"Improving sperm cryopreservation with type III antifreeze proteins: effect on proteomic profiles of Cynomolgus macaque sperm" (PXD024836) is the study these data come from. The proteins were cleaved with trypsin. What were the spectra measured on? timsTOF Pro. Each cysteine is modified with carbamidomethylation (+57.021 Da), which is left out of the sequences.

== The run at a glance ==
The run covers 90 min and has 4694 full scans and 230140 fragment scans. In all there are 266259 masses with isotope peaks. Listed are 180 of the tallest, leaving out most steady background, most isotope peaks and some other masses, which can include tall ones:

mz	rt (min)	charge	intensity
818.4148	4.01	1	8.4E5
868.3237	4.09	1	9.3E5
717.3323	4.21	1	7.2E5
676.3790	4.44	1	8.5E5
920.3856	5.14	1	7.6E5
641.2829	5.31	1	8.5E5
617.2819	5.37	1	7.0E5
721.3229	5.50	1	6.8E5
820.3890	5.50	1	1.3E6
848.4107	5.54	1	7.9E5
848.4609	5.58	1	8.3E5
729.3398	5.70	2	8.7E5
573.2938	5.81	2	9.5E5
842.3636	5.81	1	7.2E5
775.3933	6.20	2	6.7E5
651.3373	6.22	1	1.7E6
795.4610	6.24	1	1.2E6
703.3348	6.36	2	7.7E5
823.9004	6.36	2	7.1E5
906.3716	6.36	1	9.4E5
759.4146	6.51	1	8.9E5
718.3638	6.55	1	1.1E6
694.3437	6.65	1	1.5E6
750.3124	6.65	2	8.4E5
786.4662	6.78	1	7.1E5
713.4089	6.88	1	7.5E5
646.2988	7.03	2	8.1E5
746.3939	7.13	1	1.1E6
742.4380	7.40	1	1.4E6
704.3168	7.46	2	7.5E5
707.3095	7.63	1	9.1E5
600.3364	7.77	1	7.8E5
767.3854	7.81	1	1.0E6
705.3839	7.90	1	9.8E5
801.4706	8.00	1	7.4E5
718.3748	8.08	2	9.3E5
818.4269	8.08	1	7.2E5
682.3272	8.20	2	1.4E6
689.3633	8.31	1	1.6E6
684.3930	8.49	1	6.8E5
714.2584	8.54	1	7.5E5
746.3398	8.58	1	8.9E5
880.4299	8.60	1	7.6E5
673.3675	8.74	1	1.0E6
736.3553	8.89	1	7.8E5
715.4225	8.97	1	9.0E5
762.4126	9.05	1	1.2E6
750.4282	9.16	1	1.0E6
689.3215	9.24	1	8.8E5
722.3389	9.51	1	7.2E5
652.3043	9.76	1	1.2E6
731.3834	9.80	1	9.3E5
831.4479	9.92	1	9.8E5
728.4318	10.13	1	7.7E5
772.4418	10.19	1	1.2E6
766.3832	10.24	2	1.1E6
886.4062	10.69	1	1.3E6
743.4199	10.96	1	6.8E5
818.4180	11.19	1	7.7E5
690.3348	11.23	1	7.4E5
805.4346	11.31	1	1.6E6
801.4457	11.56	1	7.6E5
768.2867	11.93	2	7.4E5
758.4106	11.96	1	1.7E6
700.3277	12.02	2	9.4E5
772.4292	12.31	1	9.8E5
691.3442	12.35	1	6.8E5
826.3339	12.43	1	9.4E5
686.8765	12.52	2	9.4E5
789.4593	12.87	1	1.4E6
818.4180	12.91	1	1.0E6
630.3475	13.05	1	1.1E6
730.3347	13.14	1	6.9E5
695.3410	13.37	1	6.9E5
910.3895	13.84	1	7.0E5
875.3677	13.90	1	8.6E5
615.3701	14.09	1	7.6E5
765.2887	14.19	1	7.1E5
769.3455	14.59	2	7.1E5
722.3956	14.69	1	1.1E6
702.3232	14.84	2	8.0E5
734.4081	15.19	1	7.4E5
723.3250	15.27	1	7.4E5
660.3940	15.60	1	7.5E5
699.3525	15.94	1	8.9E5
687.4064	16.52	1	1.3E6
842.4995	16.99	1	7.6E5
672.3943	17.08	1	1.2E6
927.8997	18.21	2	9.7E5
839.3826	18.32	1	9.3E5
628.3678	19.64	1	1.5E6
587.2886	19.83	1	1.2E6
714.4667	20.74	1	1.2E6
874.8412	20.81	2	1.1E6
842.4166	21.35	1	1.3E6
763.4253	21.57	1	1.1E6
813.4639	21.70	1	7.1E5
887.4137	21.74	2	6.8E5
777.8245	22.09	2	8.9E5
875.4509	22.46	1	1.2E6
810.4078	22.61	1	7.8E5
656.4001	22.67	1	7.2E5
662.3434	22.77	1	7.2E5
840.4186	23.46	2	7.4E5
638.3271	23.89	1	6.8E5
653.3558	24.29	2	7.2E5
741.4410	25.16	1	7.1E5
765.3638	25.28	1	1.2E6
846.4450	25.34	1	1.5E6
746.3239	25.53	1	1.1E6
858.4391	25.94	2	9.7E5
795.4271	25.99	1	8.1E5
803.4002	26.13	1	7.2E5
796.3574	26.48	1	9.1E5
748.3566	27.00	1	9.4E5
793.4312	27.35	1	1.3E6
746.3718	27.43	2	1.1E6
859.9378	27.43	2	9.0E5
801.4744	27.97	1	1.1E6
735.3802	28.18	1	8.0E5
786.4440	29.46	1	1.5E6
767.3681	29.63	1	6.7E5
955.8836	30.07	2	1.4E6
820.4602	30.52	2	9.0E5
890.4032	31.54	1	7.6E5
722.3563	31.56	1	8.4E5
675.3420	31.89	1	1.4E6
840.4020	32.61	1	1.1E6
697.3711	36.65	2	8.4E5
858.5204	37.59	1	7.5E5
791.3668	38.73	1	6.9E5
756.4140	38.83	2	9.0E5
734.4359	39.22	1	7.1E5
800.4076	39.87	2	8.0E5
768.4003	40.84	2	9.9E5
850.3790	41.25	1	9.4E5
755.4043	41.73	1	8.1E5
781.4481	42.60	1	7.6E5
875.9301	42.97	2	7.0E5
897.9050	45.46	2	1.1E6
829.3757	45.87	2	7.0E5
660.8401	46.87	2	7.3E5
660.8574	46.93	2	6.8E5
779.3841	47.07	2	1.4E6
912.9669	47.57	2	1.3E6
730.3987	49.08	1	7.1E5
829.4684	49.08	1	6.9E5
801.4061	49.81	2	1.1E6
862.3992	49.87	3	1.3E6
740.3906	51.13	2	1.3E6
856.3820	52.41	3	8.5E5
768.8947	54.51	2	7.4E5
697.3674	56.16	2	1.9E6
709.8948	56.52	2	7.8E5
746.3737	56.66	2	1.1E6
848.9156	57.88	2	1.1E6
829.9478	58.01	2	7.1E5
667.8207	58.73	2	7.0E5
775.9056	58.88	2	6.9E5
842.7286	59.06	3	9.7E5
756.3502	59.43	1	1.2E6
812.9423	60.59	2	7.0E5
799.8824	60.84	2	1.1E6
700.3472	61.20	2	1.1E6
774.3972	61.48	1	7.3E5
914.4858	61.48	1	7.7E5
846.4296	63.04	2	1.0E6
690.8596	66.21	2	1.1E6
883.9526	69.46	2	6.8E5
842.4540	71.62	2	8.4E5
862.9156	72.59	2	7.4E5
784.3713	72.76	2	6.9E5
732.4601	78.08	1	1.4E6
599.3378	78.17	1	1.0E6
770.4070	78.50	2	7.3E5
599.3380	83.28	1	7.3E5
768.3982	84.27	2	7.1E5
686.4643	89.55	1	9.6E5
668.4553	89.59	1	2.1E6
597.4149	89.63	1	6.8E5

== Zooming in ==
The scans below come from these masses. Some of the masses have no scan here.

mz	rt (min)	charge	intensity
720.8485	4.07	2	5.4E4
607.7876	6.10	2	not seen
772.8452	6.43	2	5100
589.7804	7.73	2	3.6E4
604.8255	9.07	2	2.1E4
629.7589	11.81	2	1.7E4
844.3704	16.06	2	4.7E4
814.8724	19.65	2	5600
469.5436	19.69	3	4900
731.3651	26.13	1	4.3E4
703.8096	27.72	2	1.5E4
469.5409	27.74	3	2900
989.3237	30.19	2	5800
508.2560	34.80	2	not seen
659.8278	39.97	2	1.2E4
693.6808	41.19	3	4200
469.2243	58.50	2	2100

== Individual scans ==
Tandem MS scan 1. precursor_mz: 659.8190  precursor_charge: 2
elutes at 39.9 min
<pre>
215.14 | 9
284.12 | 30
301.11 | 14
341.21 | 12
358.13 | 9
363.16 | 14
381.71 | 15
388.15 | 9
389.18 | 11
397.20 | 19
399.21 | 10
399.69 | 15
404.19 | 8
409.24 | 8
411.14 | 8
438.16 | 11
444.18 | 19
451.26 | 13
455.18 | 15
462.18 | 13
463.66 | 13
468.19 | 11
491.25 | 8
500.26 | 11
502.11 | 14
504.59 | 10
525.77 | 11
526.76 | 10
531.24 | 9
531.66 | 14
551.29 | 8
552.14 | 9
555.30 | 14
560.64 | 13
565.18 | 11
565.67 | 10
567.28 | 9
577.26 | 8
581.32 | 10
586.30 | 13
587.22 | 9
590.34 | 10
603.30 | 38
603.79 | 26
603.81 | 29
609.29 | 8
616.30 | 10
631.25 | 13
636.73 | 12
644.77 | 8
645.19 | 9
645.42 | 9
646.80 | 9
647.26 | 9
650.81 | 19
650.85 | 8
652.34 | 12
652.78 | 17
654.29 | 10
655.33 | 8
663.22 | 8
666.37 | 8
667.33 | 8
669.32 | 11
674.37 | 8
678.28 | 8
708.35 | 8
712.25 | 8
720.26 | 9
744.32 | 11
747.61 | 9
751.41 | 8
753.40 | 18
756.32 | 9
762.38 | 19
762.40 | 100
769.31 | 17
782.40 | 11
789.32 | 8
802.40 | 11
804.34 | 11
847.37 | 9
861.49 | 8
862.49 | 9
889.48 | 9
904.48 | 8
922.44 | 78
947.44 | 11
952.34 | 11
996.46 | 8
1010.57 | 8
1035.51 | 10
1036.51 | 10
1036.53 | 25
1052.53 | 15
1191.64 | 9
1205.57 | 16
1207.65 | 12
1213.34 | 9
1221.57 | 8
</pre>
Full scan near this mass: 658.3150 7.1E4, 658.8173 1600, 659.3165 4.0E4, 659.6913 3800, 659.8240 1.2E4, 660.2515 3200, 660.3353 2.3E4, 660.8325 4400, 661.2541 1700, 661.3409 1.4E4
Proposed peptide: PGELCPDVLYR [99%]
Peak assignments: b3 = 284.12; y6 2+ = 381.71; b4 = 397.20; y3 = 451.26; precursor-H2O 2+ = 650.81; b6 = 654.29; y6 = 762.40; b7 = 769.31; y7 = 922.44; y8 = 1035.51; y8 13C = 1036.51; y10 = 1221.57

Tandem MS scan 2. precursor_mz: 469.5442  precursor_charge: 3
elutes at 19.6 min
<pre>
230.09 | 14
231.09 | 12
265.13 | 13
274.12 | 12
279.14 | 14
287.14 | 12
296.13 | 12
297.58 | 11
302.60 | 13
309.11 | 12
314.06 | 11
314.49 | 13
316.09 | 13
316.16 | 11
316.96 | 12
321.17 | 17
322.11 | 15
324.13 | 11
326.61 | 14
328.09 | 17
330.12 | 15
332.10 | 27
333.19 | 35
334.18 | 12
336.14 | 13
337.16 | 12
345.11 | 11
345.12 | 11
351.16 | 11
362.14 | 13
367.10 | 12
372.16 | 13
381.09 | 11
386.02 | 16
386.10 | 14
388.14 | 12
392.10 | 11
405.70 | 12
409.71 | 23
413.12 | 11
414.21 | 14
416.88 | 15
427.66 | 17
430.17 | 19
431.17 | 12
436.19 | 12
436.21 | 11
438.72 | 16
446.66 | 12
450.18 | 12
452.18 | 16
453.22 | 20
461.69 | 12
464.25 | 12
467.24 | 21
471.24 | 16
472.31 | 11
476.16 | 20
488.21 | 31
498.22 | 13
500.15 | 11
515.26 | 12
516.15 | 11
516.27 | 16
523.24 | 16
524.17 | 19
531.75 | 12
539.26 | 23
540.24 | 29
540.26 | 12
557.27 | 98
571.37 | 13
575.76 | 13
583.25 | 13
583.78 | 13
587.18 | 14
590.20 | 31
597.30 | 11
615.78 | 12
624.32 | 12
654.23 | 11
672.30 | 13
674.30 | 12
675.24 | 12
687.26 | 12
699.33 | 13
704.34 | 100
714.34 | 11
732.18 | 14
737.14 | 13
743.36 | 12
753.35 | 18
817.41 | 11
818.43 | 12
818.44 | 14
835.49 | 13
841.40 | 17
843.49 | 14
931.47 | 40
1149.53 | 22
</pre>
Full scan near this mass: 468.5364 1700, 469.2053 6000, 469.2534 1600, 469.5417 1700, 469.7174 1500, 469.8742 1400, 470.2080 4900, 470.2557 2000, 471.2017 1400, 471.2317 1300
Proposed peptide: CPSMNLFSHGTR [99%]
Peak assignments: a2 = 230.09; y5 2+ = 279.14; internal-HGT = 296.13; y3-NH3 = 316.16; y3 = 333.19; b3 = 345.12; internal-FSH = 372.16; internal-PSMN = 430.17; y4-NH3 = 453.22; b4 = 476.16; y9-NH3 2+ = 523.24; y9 2+ = 531.75; y5-H2O = 539.26; y5-NH3 = 540.26; y5 = 557.27; b5 = 590.20; y6 = 704.34; y7 = 817.41; y8 = 931.47; y10 = 1149.53

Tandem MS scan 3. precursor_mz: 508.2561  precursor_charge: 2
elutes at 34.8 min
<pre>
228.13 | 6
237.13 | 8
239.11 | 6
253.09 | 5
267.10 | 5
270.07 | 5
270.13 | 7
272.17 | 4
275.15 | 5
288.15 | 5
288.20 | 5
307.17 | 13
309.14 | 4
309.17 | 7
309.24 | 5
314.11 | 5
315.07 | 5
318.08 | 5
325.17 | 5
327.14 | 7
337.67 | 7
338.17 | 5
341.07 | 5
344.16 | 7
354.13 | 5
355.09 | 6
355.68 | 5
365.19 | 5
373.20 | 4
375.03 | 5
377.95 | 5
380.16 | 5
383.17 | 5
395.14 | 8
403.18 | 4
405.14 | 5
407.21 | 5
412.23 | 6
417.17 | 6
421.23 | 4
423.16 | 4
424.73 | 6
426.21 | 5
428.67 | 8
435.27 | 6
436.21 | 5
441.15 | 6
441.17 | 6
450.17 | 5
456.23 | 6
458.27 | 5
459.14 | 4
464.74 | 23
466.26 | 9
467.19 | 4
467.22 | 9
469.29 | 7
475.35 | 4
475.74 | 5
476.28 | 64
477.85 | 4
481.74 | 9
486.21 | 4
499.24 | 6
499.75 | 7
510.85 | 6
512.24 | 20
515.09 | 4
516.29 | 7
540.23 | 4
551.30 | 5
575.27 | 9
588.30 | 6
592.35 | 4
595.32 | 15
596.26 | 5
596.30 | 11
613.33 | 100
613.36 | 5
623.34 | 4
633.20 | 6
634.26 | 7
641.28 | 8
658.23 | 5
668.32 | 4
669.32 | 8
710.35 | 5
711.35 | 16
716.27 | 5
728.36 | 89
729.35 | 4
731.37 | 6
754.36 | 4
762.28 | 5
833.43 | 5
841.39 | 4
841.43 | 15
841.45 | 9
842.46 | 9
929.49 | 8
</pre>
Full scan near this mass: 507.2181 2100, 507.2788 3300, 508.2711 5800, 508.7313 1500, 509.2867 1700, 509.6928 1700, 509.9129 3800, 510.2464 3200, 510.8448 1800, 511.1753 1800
Proposed peptide: SSLDHTSIR [99%]
Peak assignments: internal-HT = 239.11; internal-DH = 253.09; b3 = 288.15; y2 = 288.20; y5 2+ = 307.17; internal-DHT = 354.13; y6-H2O 2+ = 355.68; b4 = 403.18; y7-H2O 2+ = 412.23; y7 2+ = 421.23; internal-DHTS = 441.17; y8-NH3 2+ = 456.23; y4-H2O = 458.27; y8 2+ = 464.74; internal-LDHT = 467.22; y4 = 476.28; precursor-H2O 2+ = 499.24; precursor-NH3 2+ = 499.75; a5 = 512.24; b5 = 540.23; y5-H2O = 595.32; y5-NH3 = 596.30; y5 = 613.33; b6 = 641.28; y6-H2O = 710.35; y6-NH3 = 711.35; y6 = 728.36; b8 = 841.39; y7 = 841.45; y7 13C = 842.46

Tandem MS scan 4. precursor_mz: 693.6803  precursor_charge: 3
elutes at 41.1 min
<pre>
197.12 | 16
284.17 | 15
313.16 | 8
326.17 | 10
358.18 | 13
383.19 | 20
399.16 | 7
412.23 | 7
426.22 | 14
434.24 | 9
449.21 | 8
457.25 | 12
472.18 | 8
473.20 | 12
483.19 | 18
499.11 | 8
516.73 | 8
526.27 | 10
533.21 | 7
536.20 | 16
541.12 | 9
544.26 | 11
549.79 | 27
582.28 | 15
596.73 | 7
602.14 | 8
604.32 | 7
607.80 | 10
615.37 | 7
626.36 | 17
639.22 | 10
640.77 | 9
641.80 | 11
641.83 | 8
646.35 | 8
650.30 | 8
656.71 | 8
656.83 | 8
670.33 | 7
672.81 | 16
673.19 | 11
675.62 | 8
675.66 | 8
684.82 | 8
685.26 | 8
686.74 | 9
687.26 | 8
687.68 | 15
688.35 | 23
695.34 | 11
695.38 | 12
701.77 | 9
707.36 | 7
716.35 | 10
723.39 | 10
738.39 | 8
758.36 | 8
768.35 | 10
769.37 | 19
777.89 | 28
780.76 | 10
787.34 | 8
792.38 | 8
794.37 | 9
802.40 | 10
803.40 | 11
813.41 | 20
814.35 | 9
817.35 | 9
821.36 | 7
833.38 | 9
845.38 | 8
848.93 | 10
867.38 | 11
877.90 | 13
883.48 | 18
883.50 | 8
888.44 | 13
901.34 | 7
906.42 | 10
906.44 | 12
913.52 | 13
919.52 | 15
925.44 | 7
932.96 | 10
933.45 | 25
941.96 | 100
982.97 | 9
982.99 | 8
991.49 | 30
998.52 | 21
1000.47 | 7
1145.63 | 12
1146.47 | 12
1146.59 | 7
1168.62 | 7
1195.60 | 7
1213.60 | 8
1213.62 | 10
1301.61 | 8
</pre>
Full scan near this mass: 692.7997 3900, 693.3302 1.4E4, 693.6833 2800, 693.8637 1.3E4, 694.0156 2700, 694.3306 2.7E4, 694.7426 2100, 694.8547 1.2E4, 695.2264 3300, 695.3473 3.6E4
Proposed peptide: PVADAAGWVDVDKETLQHK [99%]
Peak assignments: y2 = 284.17; b4 = 383.19; y3 = 412.23; b7 = 582.28; y5 = 626.36; precursor-H2O 3+ = 687.68; b15-NH3 2+ = 769.37; y13 2+ = 777.89; y14 2+ = 813.41; y15 2+ = 848.93; y7 = 883.50; y16 2+ = 906.44; y17-H2O 2+ = 932.96; y17-NH3 2+ = 933.45; y17 2+ = 941.96; y18-NH3 2+ = 982.99; y18 2+ = 991.49; y8 = 998.52; y10-NH3 = 1195.60

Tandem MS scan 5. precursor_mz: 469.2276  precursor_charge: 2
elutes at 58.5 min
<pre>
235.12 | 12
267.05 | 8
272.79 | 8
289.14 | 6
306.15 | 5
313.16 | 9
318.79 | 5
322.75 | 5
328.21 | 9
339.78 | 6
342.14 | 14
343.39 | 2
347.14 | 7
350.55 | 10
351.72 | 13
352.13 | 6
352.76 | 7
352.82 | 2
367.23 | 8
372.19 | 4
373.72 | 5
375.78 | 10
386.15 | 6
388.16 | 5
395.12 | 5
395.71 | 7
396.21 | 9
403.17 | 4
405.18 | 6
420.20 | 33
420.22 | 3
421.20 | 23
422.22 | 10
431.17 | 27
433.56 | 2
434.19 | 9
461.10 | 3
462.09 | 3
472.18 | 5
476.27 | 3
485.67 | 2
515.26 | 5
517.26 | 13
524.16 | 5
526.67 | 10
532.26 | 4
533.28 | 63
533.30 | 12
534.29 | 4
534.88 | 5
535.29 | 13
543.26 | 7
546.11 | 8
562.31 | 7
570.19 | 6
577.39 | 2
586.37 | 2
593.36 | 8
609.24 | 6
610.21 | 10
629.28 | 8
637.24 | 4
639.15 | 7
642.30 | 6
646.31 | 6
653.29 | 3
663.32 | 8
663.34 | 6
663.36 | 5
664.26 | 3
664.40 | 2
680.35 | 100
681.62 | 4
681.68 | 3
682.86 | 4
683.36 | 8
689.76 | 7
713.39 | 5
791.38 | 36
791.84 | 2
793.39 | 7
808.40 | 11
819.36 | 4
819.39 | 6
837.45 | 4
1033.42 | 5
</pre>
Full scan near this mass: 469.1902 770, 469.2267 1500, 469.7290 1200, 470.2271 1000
Proposed peptide: EQFLNMR [98%]
Peak assignments: y2-NH3 = 289.14; y2 = 306.15; y3-NH3 = 403.17; b3 = 405.18; y3 = 420.20; y4 = 533.30; y5-NH3 = 663.32; y5 = 680.35; y6-NH3 = 791.38; y6 = 808.40

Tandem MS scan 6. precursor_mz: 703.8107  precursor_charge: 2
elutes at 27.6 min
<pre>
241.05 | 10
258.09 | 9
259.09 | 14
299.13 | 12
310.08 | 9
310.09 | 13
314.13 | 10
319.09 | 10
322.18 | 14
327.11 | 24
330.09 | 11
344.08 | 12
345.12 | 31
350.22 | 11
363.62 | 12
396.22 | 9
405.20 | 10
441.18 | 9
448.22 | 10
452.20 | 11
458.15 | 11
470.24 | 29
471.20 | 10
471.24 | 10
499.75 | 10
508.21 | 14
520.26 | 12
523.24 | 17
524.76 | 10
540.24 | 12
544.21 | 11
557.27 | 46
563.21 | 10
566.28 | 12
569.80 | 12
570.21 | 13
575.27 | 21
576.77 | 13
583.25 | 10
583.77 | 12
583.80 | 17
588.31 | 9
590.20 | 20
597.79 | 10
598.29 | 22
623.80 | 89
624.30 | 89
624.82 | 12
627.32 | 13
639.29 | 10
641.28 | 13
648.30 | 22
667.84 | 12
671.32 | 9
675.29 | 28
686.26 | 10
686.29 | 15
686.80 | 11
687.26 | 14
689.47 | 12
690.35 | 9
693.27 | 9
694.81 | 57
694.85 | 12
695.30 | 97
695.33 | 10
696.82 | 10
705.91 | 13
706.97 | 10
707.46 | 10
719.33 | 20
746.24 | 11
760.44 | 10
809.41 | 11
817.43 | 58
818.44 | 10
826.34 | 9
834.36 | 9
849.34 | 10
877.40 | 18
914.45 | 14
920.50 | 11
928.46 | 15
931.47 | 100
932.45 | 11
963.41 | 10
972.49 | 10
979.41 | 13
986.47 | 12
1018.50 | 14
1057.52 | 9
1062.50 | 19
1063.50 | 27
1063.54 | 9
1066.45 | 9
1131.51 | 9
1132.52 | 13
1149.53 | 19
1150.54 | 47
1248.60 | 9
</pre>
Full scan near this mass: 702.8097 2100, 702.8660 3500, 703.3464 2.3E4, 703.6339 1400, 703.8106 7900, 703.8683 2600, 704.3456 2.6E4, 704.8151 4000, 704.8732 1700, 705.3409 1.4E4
Same neutral mass as scan 2, at another charge, but 8 min later. Shared peaks include scan 2's b3, b5, y5, y7, y8 and y10.
Proposed peptide: CPSMNLFSHGTR [99%]
Peak assignments: b2 = 258.09; b3-H2O = 327.11; b3 = 345.12; b4-H2O = 458.15; y4 = 470.24; y9-NH3 2+ = 523.24; y5-NH3 = 540.24; y5 = 557.27; y10 2+ = 575.27; b5 = 590.20; y11 2+ = 623.80; y11 2+ 13C = 624.30; b6-NH3 = 686.26; precursor-H2O 2+ = 694.81; precursor-NH3 2+ = 695.30; y7 = 817.43; y8-NH3 = 914.45; y8 = 931.47; y9 = 1062.50; y10-H2O = 1131.51; y10-NH3 = 1132.52; y10 = 1149.53

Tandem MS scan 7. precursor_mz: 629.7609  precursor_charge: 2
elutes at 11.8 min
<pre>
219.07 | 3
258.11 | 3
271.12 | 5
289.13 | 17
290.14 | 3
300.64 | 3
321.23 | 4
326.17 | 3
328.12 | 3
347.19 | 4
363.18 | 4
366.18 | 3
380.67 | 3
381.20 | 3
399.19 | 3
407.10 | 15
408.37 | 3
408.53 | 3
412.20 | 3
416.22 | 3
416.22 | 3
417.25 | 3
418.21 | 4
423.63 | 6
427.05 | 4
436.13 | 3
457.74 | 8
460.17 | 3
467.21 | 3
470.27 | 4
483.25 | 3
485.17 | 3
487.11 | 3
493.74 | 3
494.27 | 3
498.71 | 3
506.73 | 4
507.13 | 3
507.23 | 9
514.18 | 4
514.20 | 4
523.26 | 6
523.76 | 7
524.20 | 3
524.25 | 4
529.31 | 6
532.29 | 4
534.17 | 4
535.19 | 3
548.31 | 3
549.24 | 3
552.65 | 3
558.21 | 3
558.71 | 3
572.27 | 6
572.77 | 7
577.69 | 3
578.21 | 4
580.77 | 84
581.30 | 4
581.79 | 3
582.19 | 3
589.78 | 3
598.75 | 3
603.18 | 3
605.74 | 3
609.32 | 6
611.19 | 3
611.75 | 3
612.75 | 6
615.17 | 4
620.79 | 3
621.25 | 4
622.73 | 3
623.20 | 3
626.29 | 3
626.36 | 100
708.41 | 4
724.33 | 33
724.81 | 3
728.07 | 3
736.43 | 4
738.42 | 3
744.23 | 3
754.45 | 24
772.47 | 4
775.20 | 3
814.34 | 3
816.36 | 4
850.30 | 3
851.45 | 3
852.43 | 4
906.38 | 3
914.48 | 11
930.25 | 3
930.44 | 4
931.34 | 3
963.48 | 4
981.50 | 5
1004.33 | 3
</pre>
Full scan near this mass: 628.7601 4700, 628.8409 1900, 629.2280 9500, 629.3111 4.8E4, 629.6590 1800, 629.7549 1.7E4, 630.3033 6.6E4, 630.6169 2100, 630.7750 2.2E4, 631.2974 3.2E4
Proposed peptide: DMCKPLS(ph)ATR [90%]; else DMCKPLSAT(ph)R [5%]
These differ only in where the modification sits.
Peak assignments under the best match: internal-CK = 289.13; b3 = 407.10; y4-H3PO4 = 416.22; y8-H3PO4 2+ = 457.74; y8 2+ = 506.73; y4 = 514.20; y9-H3PO4 2+ = 523.26; y9-H3PO4 2+ 13C = 523.76; y5-H3PO4 = 529.31; precursor-H3PO4 2+ = 580.77; precursor-NH3 2+ = 621.25; y6-H3PO4 = 626.36; y6 = 724.33; y7-H3PO4 = 754.45; y8-H3PO4 = 914.48

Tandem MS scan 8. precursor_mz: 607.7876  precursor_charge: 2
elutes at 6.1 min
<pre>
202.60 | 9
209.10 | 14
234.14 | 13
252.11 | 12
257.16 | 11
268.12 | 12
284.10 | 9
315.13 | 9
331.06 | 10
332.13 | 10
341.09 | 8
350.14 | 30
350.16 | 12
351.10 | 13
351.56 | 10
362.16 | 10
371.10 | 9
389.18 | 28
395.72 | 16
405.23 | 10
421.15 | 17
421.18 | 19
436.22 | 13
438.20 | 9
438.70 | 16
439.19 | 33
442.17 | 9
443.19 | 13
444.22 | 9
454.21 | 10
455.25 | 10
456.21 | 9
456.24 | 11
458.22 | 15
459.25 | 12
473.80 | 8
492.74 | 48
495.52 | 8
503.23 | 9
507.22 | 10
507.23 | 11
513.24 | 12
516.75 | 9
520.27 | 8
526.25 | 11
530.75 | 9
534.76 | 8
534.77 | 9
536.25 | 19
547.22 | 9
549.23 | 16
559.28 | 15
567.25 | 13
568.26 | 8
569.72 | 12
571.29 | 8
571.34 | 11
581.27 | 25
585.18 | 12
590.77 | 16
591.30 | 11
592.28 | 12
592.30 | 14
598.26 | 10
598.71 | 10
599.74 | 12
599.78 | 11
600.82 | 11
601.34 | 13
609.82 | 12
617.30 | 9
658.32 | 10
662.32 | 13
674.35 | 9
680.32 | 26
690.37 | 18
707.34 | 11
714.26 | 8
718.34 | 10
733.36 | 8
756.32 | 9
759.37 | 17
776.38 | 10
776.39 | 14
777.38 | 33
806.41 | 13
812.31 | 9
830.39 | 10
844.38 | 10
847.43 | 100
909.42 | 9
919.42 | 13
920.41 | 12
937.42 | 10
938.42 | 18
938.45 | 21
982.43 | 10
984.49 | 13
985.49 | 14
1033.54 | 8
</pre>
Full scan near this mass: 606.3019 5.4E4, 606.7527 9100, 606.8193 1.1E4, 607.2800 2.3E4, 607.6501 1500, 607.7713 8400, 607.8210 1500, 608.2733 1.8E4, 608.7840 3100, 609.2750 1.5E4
Proposed peptide: ETHAQLQEMK [99%]
Peak assignments: b3-H2O = 350.14; y3-H2O = 389.18; b4-H2O = 421.18; b4 = 439.19; y8 2+ = 492.74; y9-NH3 2+ = 534.76; b5-H2O = 549.23; b5 = 567.25; b6-H2O = 662.32; b6 = 680.32; y6-NH3 = 759.37; y6 = 776.39; y7-NH3 = 830.39; y7 = 847.43; b8-H2O = 919.42; b8-NH3 = 920.41; b8 = 937.42; y8 = 984.49; y8 13C = 985.49

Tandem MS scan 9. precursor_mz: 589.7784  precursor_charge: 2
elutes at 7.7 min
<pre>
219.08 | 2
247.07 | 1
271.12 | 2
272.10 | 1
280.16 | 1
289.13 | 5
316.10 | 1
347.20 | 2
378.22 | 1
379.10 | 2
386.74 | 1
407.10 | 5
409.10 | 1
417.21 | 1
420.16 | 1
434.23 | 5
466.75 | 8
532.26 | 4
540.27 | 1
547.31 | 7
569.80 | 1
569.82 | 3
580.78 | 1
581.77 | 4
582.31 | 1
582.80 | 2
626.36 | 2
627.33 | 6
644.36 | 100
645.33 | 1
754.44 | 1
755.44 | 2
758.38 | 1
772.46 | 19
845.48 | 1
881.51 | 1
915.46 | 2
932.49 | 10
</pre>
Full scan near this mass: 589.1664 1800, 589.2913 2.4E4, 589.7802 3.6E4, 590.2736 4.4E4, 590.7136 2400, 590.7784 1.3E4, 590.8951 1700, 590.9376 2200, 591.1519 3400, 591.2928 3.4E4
Relative to scan 7, this peptide measures about 79.96 Da lighter. The peaks in common include scan 7's b3. Shifted by that mass, divided by the ion's charge: scan 7's y4 to 434.23, y6 to 644.36, y8 2+ to 466.75.
Proposed peptide: DMCKPLSATR [99%]
Peak assignments: a2 = 219.08; b2 = 247.07; internal-CK = 289.13; y3 = 347.20; y7-NH3 2+ = 378.22; a3 = 379.10; y7 2+ = 386.74; b3 = 407.10; y4-NH3 = 417.21; y4 = 434.23; y8 2+ = 466.75; y9 2+ = 532.26; y5 = 547.31; precursor-H2O 2+ = 580.78; y6-H2O = 626.36; y6-NH3 = 627.33; y6 = 644.36; y7-H2O = 754.44; y7-NH3 = 755.44; y7 = 772.46; y8-NH3 = 915.46; y8 = 932.49

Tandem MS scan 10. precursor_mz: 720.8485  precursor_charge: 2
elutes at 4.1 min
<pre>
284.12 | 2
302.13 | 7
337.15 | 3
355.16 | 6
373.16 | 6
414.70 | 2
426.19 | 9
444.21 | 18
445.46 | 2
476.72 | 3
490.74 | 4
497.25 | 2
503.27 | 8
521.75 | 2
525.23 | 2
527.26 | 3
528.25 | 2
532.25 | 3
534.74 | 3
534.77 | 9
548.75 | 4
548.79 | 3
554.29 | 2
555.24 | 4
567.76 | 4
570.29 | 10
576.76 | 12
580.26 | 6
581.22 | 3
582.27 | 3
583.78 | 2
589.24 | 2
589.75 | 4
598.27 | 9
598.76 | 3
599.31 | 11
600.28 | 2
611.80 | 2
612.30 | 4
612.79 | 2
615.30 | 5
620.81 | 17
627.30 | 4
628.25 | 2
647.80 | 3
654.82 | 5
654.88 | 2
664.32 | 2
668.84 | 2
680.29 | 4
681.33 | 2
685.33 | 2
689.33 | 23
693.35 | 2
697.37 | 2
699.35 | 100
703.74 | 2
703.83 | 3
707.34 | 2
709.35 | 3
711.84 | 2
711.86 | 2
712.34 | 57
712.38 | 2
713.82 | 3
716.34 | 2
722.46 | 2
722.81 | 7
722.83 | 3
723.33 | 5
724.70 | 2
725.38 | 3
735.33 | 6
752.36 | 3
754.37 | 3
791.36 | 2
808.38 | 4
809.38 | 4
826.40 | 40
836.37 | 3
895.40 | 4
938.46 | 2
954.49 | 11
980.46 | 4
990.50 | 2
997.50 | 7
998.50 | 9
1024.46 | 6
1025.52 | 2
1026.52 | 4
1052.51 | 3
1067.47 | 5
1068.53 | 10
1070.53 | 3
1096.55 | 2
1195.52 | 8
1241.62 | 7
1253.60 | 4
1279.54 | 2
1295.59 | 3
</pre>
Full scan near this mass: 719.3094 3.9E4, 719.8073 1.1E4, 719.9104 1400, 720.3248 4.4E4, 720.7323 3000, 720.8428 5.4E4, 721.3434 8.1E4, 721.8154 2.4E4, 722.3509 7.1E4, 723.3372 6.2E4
Proposed peptide: AETAAK(carb)HGEEQVK [90%]
Peak assignments: b3-H2O = 284.12; b3 = 302.13; b4-H2O = 355.16; b4 = 373.16; b5-H2O = 426.19; b5 = 444.21; y8-NH3 2+ = 490.74; y4 = 503.27; b10-H2O 2+ = 525.23; y9 2+ = 534.77; y10 2+ = 570.29; b11-NH3 2+ = 589.75; y11-H2O 2+ = 611.80; y11-NH3 2+ = 612.30; b6 = 615.30; y11 2+ = 620.81; b12 2+ = 647.80; y12 2+ = 685.33; y6 = 689.33; precursor-H2O 2+ = 711.84; precursor-NH3 2+ = 712.34; b7-NH3 = 735.33; b7 = 752.36; b8-H2O = 791.36; y7-H2O = 808.38; b8 = 809.38; y7 = 826.40; y8-NH3 = 980.46; y8 = 997.50; b10 = 1067.47; y9 = 1068.53; b11 = 1195.52

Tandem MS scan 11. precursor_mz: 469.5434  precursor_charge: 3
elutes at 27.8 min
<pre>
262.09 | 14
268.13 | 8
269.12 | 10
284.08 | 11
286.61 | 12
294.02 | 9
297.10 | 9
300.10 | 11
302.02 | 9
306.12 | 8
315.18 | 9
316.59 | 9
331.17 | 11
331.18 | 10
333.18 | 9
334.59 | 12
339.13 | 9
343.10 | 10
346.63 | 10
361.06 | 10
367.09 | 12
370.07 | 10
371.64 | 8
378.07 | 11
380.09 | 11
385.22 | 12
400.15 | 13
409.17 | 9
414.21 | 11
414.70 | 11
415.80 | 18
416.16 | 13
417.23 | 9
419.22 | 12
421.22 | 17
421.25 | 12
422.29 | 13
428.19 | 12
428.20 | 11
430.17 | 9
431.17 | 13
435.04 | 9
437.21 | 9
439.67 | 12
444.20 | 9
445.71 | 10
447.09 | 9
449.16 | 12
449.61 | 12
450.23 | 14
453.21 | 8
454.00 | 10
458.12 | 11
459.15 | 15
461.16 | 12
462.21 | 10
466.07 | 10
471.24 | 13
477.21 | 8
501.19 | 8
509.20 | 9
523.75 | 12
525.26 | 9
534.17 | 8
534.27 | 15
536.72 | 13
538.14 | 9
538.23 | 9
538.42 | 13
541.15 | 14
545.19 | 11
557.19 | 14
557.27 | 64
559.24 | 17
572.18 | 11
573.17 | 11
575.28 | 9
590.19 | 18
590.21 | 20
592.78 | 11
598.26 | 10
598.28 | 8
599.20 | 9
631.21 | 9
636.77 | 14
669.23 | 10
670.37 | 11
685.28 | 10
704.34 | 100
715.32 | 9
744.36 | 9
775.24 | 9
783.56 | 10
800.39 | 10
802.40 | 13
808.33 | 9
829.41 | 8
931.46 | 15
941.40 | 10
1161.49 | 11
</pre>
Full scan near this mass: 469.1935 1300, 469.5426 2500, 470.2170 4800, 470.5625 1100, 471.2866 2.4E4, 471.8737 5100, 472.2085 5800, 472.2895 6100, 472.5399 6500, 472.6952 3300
Same neutral mass as scan 6, in a different charge state and at about the same time. The peaks in common include that scan's b5, y5, y8 and y10 2+.
Proposed peptide: CPSMNLFSHGTR [99%]
Peak assignments: y3-H2O = 315.18; y3 = 333.18; internal-PSMN = 430.17; y4-NH3 = 453.21; y5 = 557.27; b5-H2O = 572.18; b5-NH3 = 573.17; y10 2+ = 575.28; b5 = 590.21; b6-H2O = 685.28; y6 = 704.34; y7-NH3 = 800.39; y8 = 931.46

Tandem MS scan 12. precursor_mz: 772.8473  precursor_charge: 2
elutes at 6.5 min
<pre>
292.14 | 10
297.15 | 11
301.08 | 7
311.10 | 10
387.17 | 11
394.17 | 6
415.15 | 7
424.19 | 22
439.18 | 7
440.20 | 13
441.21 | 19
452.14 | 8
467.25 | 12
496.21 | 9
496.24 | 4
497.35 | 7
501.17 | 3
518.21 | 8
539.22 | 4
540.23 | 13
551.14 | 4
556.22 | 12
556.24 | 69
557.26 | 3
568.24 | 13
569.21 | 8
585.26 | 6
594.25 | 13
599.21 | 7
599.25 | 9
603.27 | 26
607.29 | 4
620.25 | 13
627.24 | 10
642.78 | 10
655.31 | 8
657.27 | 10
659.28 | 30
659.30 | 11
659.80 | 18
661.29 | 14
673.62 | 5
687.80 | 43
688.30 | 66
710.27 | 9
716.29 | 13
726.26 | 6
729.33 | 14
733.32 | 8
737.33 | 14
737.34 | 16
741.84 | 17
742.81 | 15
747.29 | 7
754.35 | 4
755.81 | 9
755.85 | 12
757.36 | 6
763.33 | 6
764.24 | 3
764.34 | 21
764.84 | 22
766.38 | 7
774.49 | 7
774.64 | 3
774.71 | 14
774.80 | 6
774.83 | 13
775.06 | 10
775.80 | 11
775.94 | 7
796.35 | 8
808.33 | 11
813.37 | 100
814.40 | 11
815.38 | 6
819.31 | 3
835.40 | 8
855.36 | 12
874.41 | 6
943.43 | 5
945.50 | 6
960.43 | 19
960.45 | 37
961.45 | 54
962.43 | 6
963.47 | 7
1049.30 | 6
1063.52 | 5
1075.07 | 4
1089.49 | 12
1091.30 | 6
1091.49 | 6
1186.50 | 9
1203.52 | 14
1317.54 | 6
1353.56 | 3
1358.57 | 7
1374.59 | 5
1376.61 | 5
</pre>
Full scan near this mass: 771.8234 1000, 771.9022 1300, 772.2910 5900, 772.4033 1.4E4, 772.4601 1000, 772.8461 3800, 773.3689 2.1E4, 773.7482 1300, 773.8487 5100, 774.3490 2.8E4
Proposed peptide: AVGNNEFGTVDHER [99%]
Peak assignments: y3-NH3 = 424.19; y3 = 441.21; y4-NH3 = 539.22; y4 = 556.24; a6 = 557.26; b6-NH3 = 568.24; b6 = 585.26; y5 = 655.31; y11 2+ = 659.30; y12 2+ = 687.80; y12 2+ 13C = 688.30; y13 2+ = 737.34; precursor-NH3 2+ = 764.34; precursor-NH3 2+ 13C = 764.84; y7-NH3 = 796.35; y7 = 813.37; y8-NH3 = 943.43; y8 = 960.45; y9 = 1089.49; y10-NH3 = 1186.50; y10 = 1203.52; b13-NH3 = 1353.56; y12 = 1374.59

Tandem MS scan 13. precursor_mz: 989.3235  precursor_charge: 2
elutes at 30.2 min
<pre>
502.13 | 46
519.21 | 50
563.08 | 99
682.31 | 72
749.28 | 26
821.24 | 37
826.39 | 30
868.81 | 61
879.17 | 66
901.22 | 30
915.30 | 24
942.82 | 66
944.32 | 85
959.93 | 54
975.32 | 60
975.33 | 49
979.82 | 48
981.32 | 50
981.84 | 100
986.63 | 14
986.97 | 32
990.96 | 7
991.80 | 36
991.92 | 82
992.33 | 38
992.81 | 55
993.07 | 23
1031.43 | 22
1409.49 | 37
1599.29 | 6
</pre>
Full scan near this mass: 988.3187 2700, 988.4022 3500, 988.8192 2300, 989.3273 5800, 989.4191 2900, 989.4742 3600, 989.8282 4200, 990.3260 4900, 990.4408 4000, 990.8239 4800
Proposed peptide: no confident match

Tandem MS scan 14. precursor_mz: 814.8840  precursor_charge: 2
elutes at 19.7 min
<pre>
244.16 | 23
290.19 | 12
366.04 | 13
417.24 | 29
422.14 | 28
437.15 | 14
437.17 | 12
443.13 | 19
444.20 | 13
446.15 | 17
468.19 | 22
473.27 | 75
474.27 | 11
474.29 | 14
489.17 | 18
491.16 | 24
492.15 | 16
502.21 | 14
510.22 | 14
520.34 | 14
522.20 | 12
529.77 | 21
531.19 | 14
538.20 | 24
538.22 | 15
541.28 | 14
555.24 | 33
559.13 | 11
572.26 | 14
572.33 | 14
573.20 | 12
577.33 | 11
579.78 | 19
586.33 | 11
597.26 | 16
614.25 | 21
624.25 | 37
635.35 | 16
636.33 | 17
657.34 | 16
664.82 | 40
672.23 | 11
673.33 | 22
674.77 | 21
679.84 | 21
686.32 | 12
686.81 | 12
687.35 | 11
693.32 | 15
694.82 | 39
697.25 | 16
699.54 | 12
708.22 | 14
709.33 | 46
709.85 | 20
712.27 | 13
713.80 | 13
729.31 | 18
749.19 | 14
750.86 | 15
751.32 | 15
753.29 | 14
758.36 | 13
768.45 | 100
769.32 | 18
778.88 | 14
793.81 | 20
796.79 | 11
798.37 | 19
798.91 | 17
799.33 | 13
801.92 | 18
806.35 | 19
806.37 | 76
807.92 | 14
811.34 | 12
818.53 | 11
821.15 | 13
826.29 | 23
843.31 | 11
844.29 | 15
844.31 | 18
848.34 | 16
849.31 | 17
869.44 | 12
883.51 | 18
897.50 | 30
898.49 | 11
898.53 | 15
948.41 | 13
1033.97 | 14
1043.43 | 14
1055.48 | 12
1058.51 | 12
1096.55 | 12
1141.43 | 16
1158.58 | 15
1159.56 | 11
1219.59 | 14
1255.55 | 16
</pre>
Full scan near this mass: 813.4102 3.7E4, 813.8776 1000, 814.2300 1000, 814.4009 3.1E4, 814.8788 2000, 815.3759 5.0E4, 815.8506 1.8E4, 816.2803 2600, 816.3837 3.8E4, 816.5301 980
Proposed peptide: no peptide assigned

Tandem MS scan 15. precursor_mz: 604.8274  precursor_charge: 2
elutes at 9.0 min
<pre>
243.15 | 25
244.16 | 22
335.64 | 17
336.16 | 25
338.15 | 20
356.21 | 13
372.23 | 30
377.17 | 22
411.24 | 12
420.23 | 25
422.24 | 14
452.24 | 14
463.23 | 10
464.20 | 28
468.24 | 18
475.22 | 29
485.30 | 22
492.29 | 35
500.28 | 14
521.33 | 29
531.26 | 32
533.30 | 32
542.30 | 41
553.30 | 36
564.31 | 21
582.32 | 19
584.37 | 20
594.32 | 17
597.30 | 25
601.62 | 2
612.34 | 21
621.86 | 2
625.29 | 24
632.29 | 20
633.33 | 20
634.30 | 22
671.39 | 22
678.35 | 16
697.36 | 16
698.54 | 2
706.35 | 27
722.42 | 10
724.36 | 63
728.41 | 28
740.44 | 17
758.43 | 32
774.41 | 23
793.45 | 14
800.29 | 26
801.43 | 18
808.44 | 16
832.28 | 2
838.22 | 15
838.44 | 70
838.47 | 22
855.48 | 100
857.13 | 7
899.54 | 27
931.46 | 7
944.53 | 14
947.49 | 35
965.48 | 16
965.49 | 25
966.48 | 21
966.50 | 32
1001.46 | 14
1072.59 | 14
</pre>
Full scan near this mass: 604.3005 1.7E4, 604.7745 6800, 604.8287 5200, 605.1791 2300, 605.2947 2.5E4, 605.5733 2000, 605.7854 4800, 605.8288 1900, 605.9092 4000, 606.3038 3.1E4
Proposed peptide: (pyro)-QNKPSSVIQPK [99%]
Peak assignments: y2 = 244.16; b3-H2O = 336.16; y3 = 372.23; y4 = 485.30; y9 2+ = 492.29; y5 = 584.37; a6 = 597.30; b6 = 625.29; y6 = 671.39; b7-H2O = 706.35; b7 = 724.36; y7 = 758.43; y8-NH3 = 838.47; y8 = 855.48; b9-H2O = 947.49; b9 = 965.49

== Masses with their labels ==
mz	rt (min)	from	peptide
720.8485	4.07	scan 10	AETAAK(carb)HGEEQVK
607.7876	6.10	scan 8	ETHAQLQEMK
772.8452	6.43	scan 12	AVGNNEFGTVDHER
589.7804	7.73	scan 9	DMCKPLSATR
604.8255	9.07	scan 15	(pyro)-QNKPSSVIQPK
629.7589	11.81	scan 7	DMCKPLS(ph)ATR (site uncertain)
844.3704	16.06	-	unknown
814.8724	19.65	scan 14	unknown
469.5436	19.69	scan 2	CPSMNLFSHGTR
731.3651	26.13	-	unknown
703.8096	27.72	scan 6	CPSMNLFSHGTR
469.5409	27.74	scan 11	CPSMNLFSHGTR
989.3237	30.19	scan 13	unknown
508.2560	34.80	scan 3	SSLDHTSIR
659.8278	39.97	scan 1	PGELCPDVLYR
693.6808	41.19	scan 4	PVADAAGWVDVDKETLQHK
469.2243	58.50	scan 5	EQFLNMR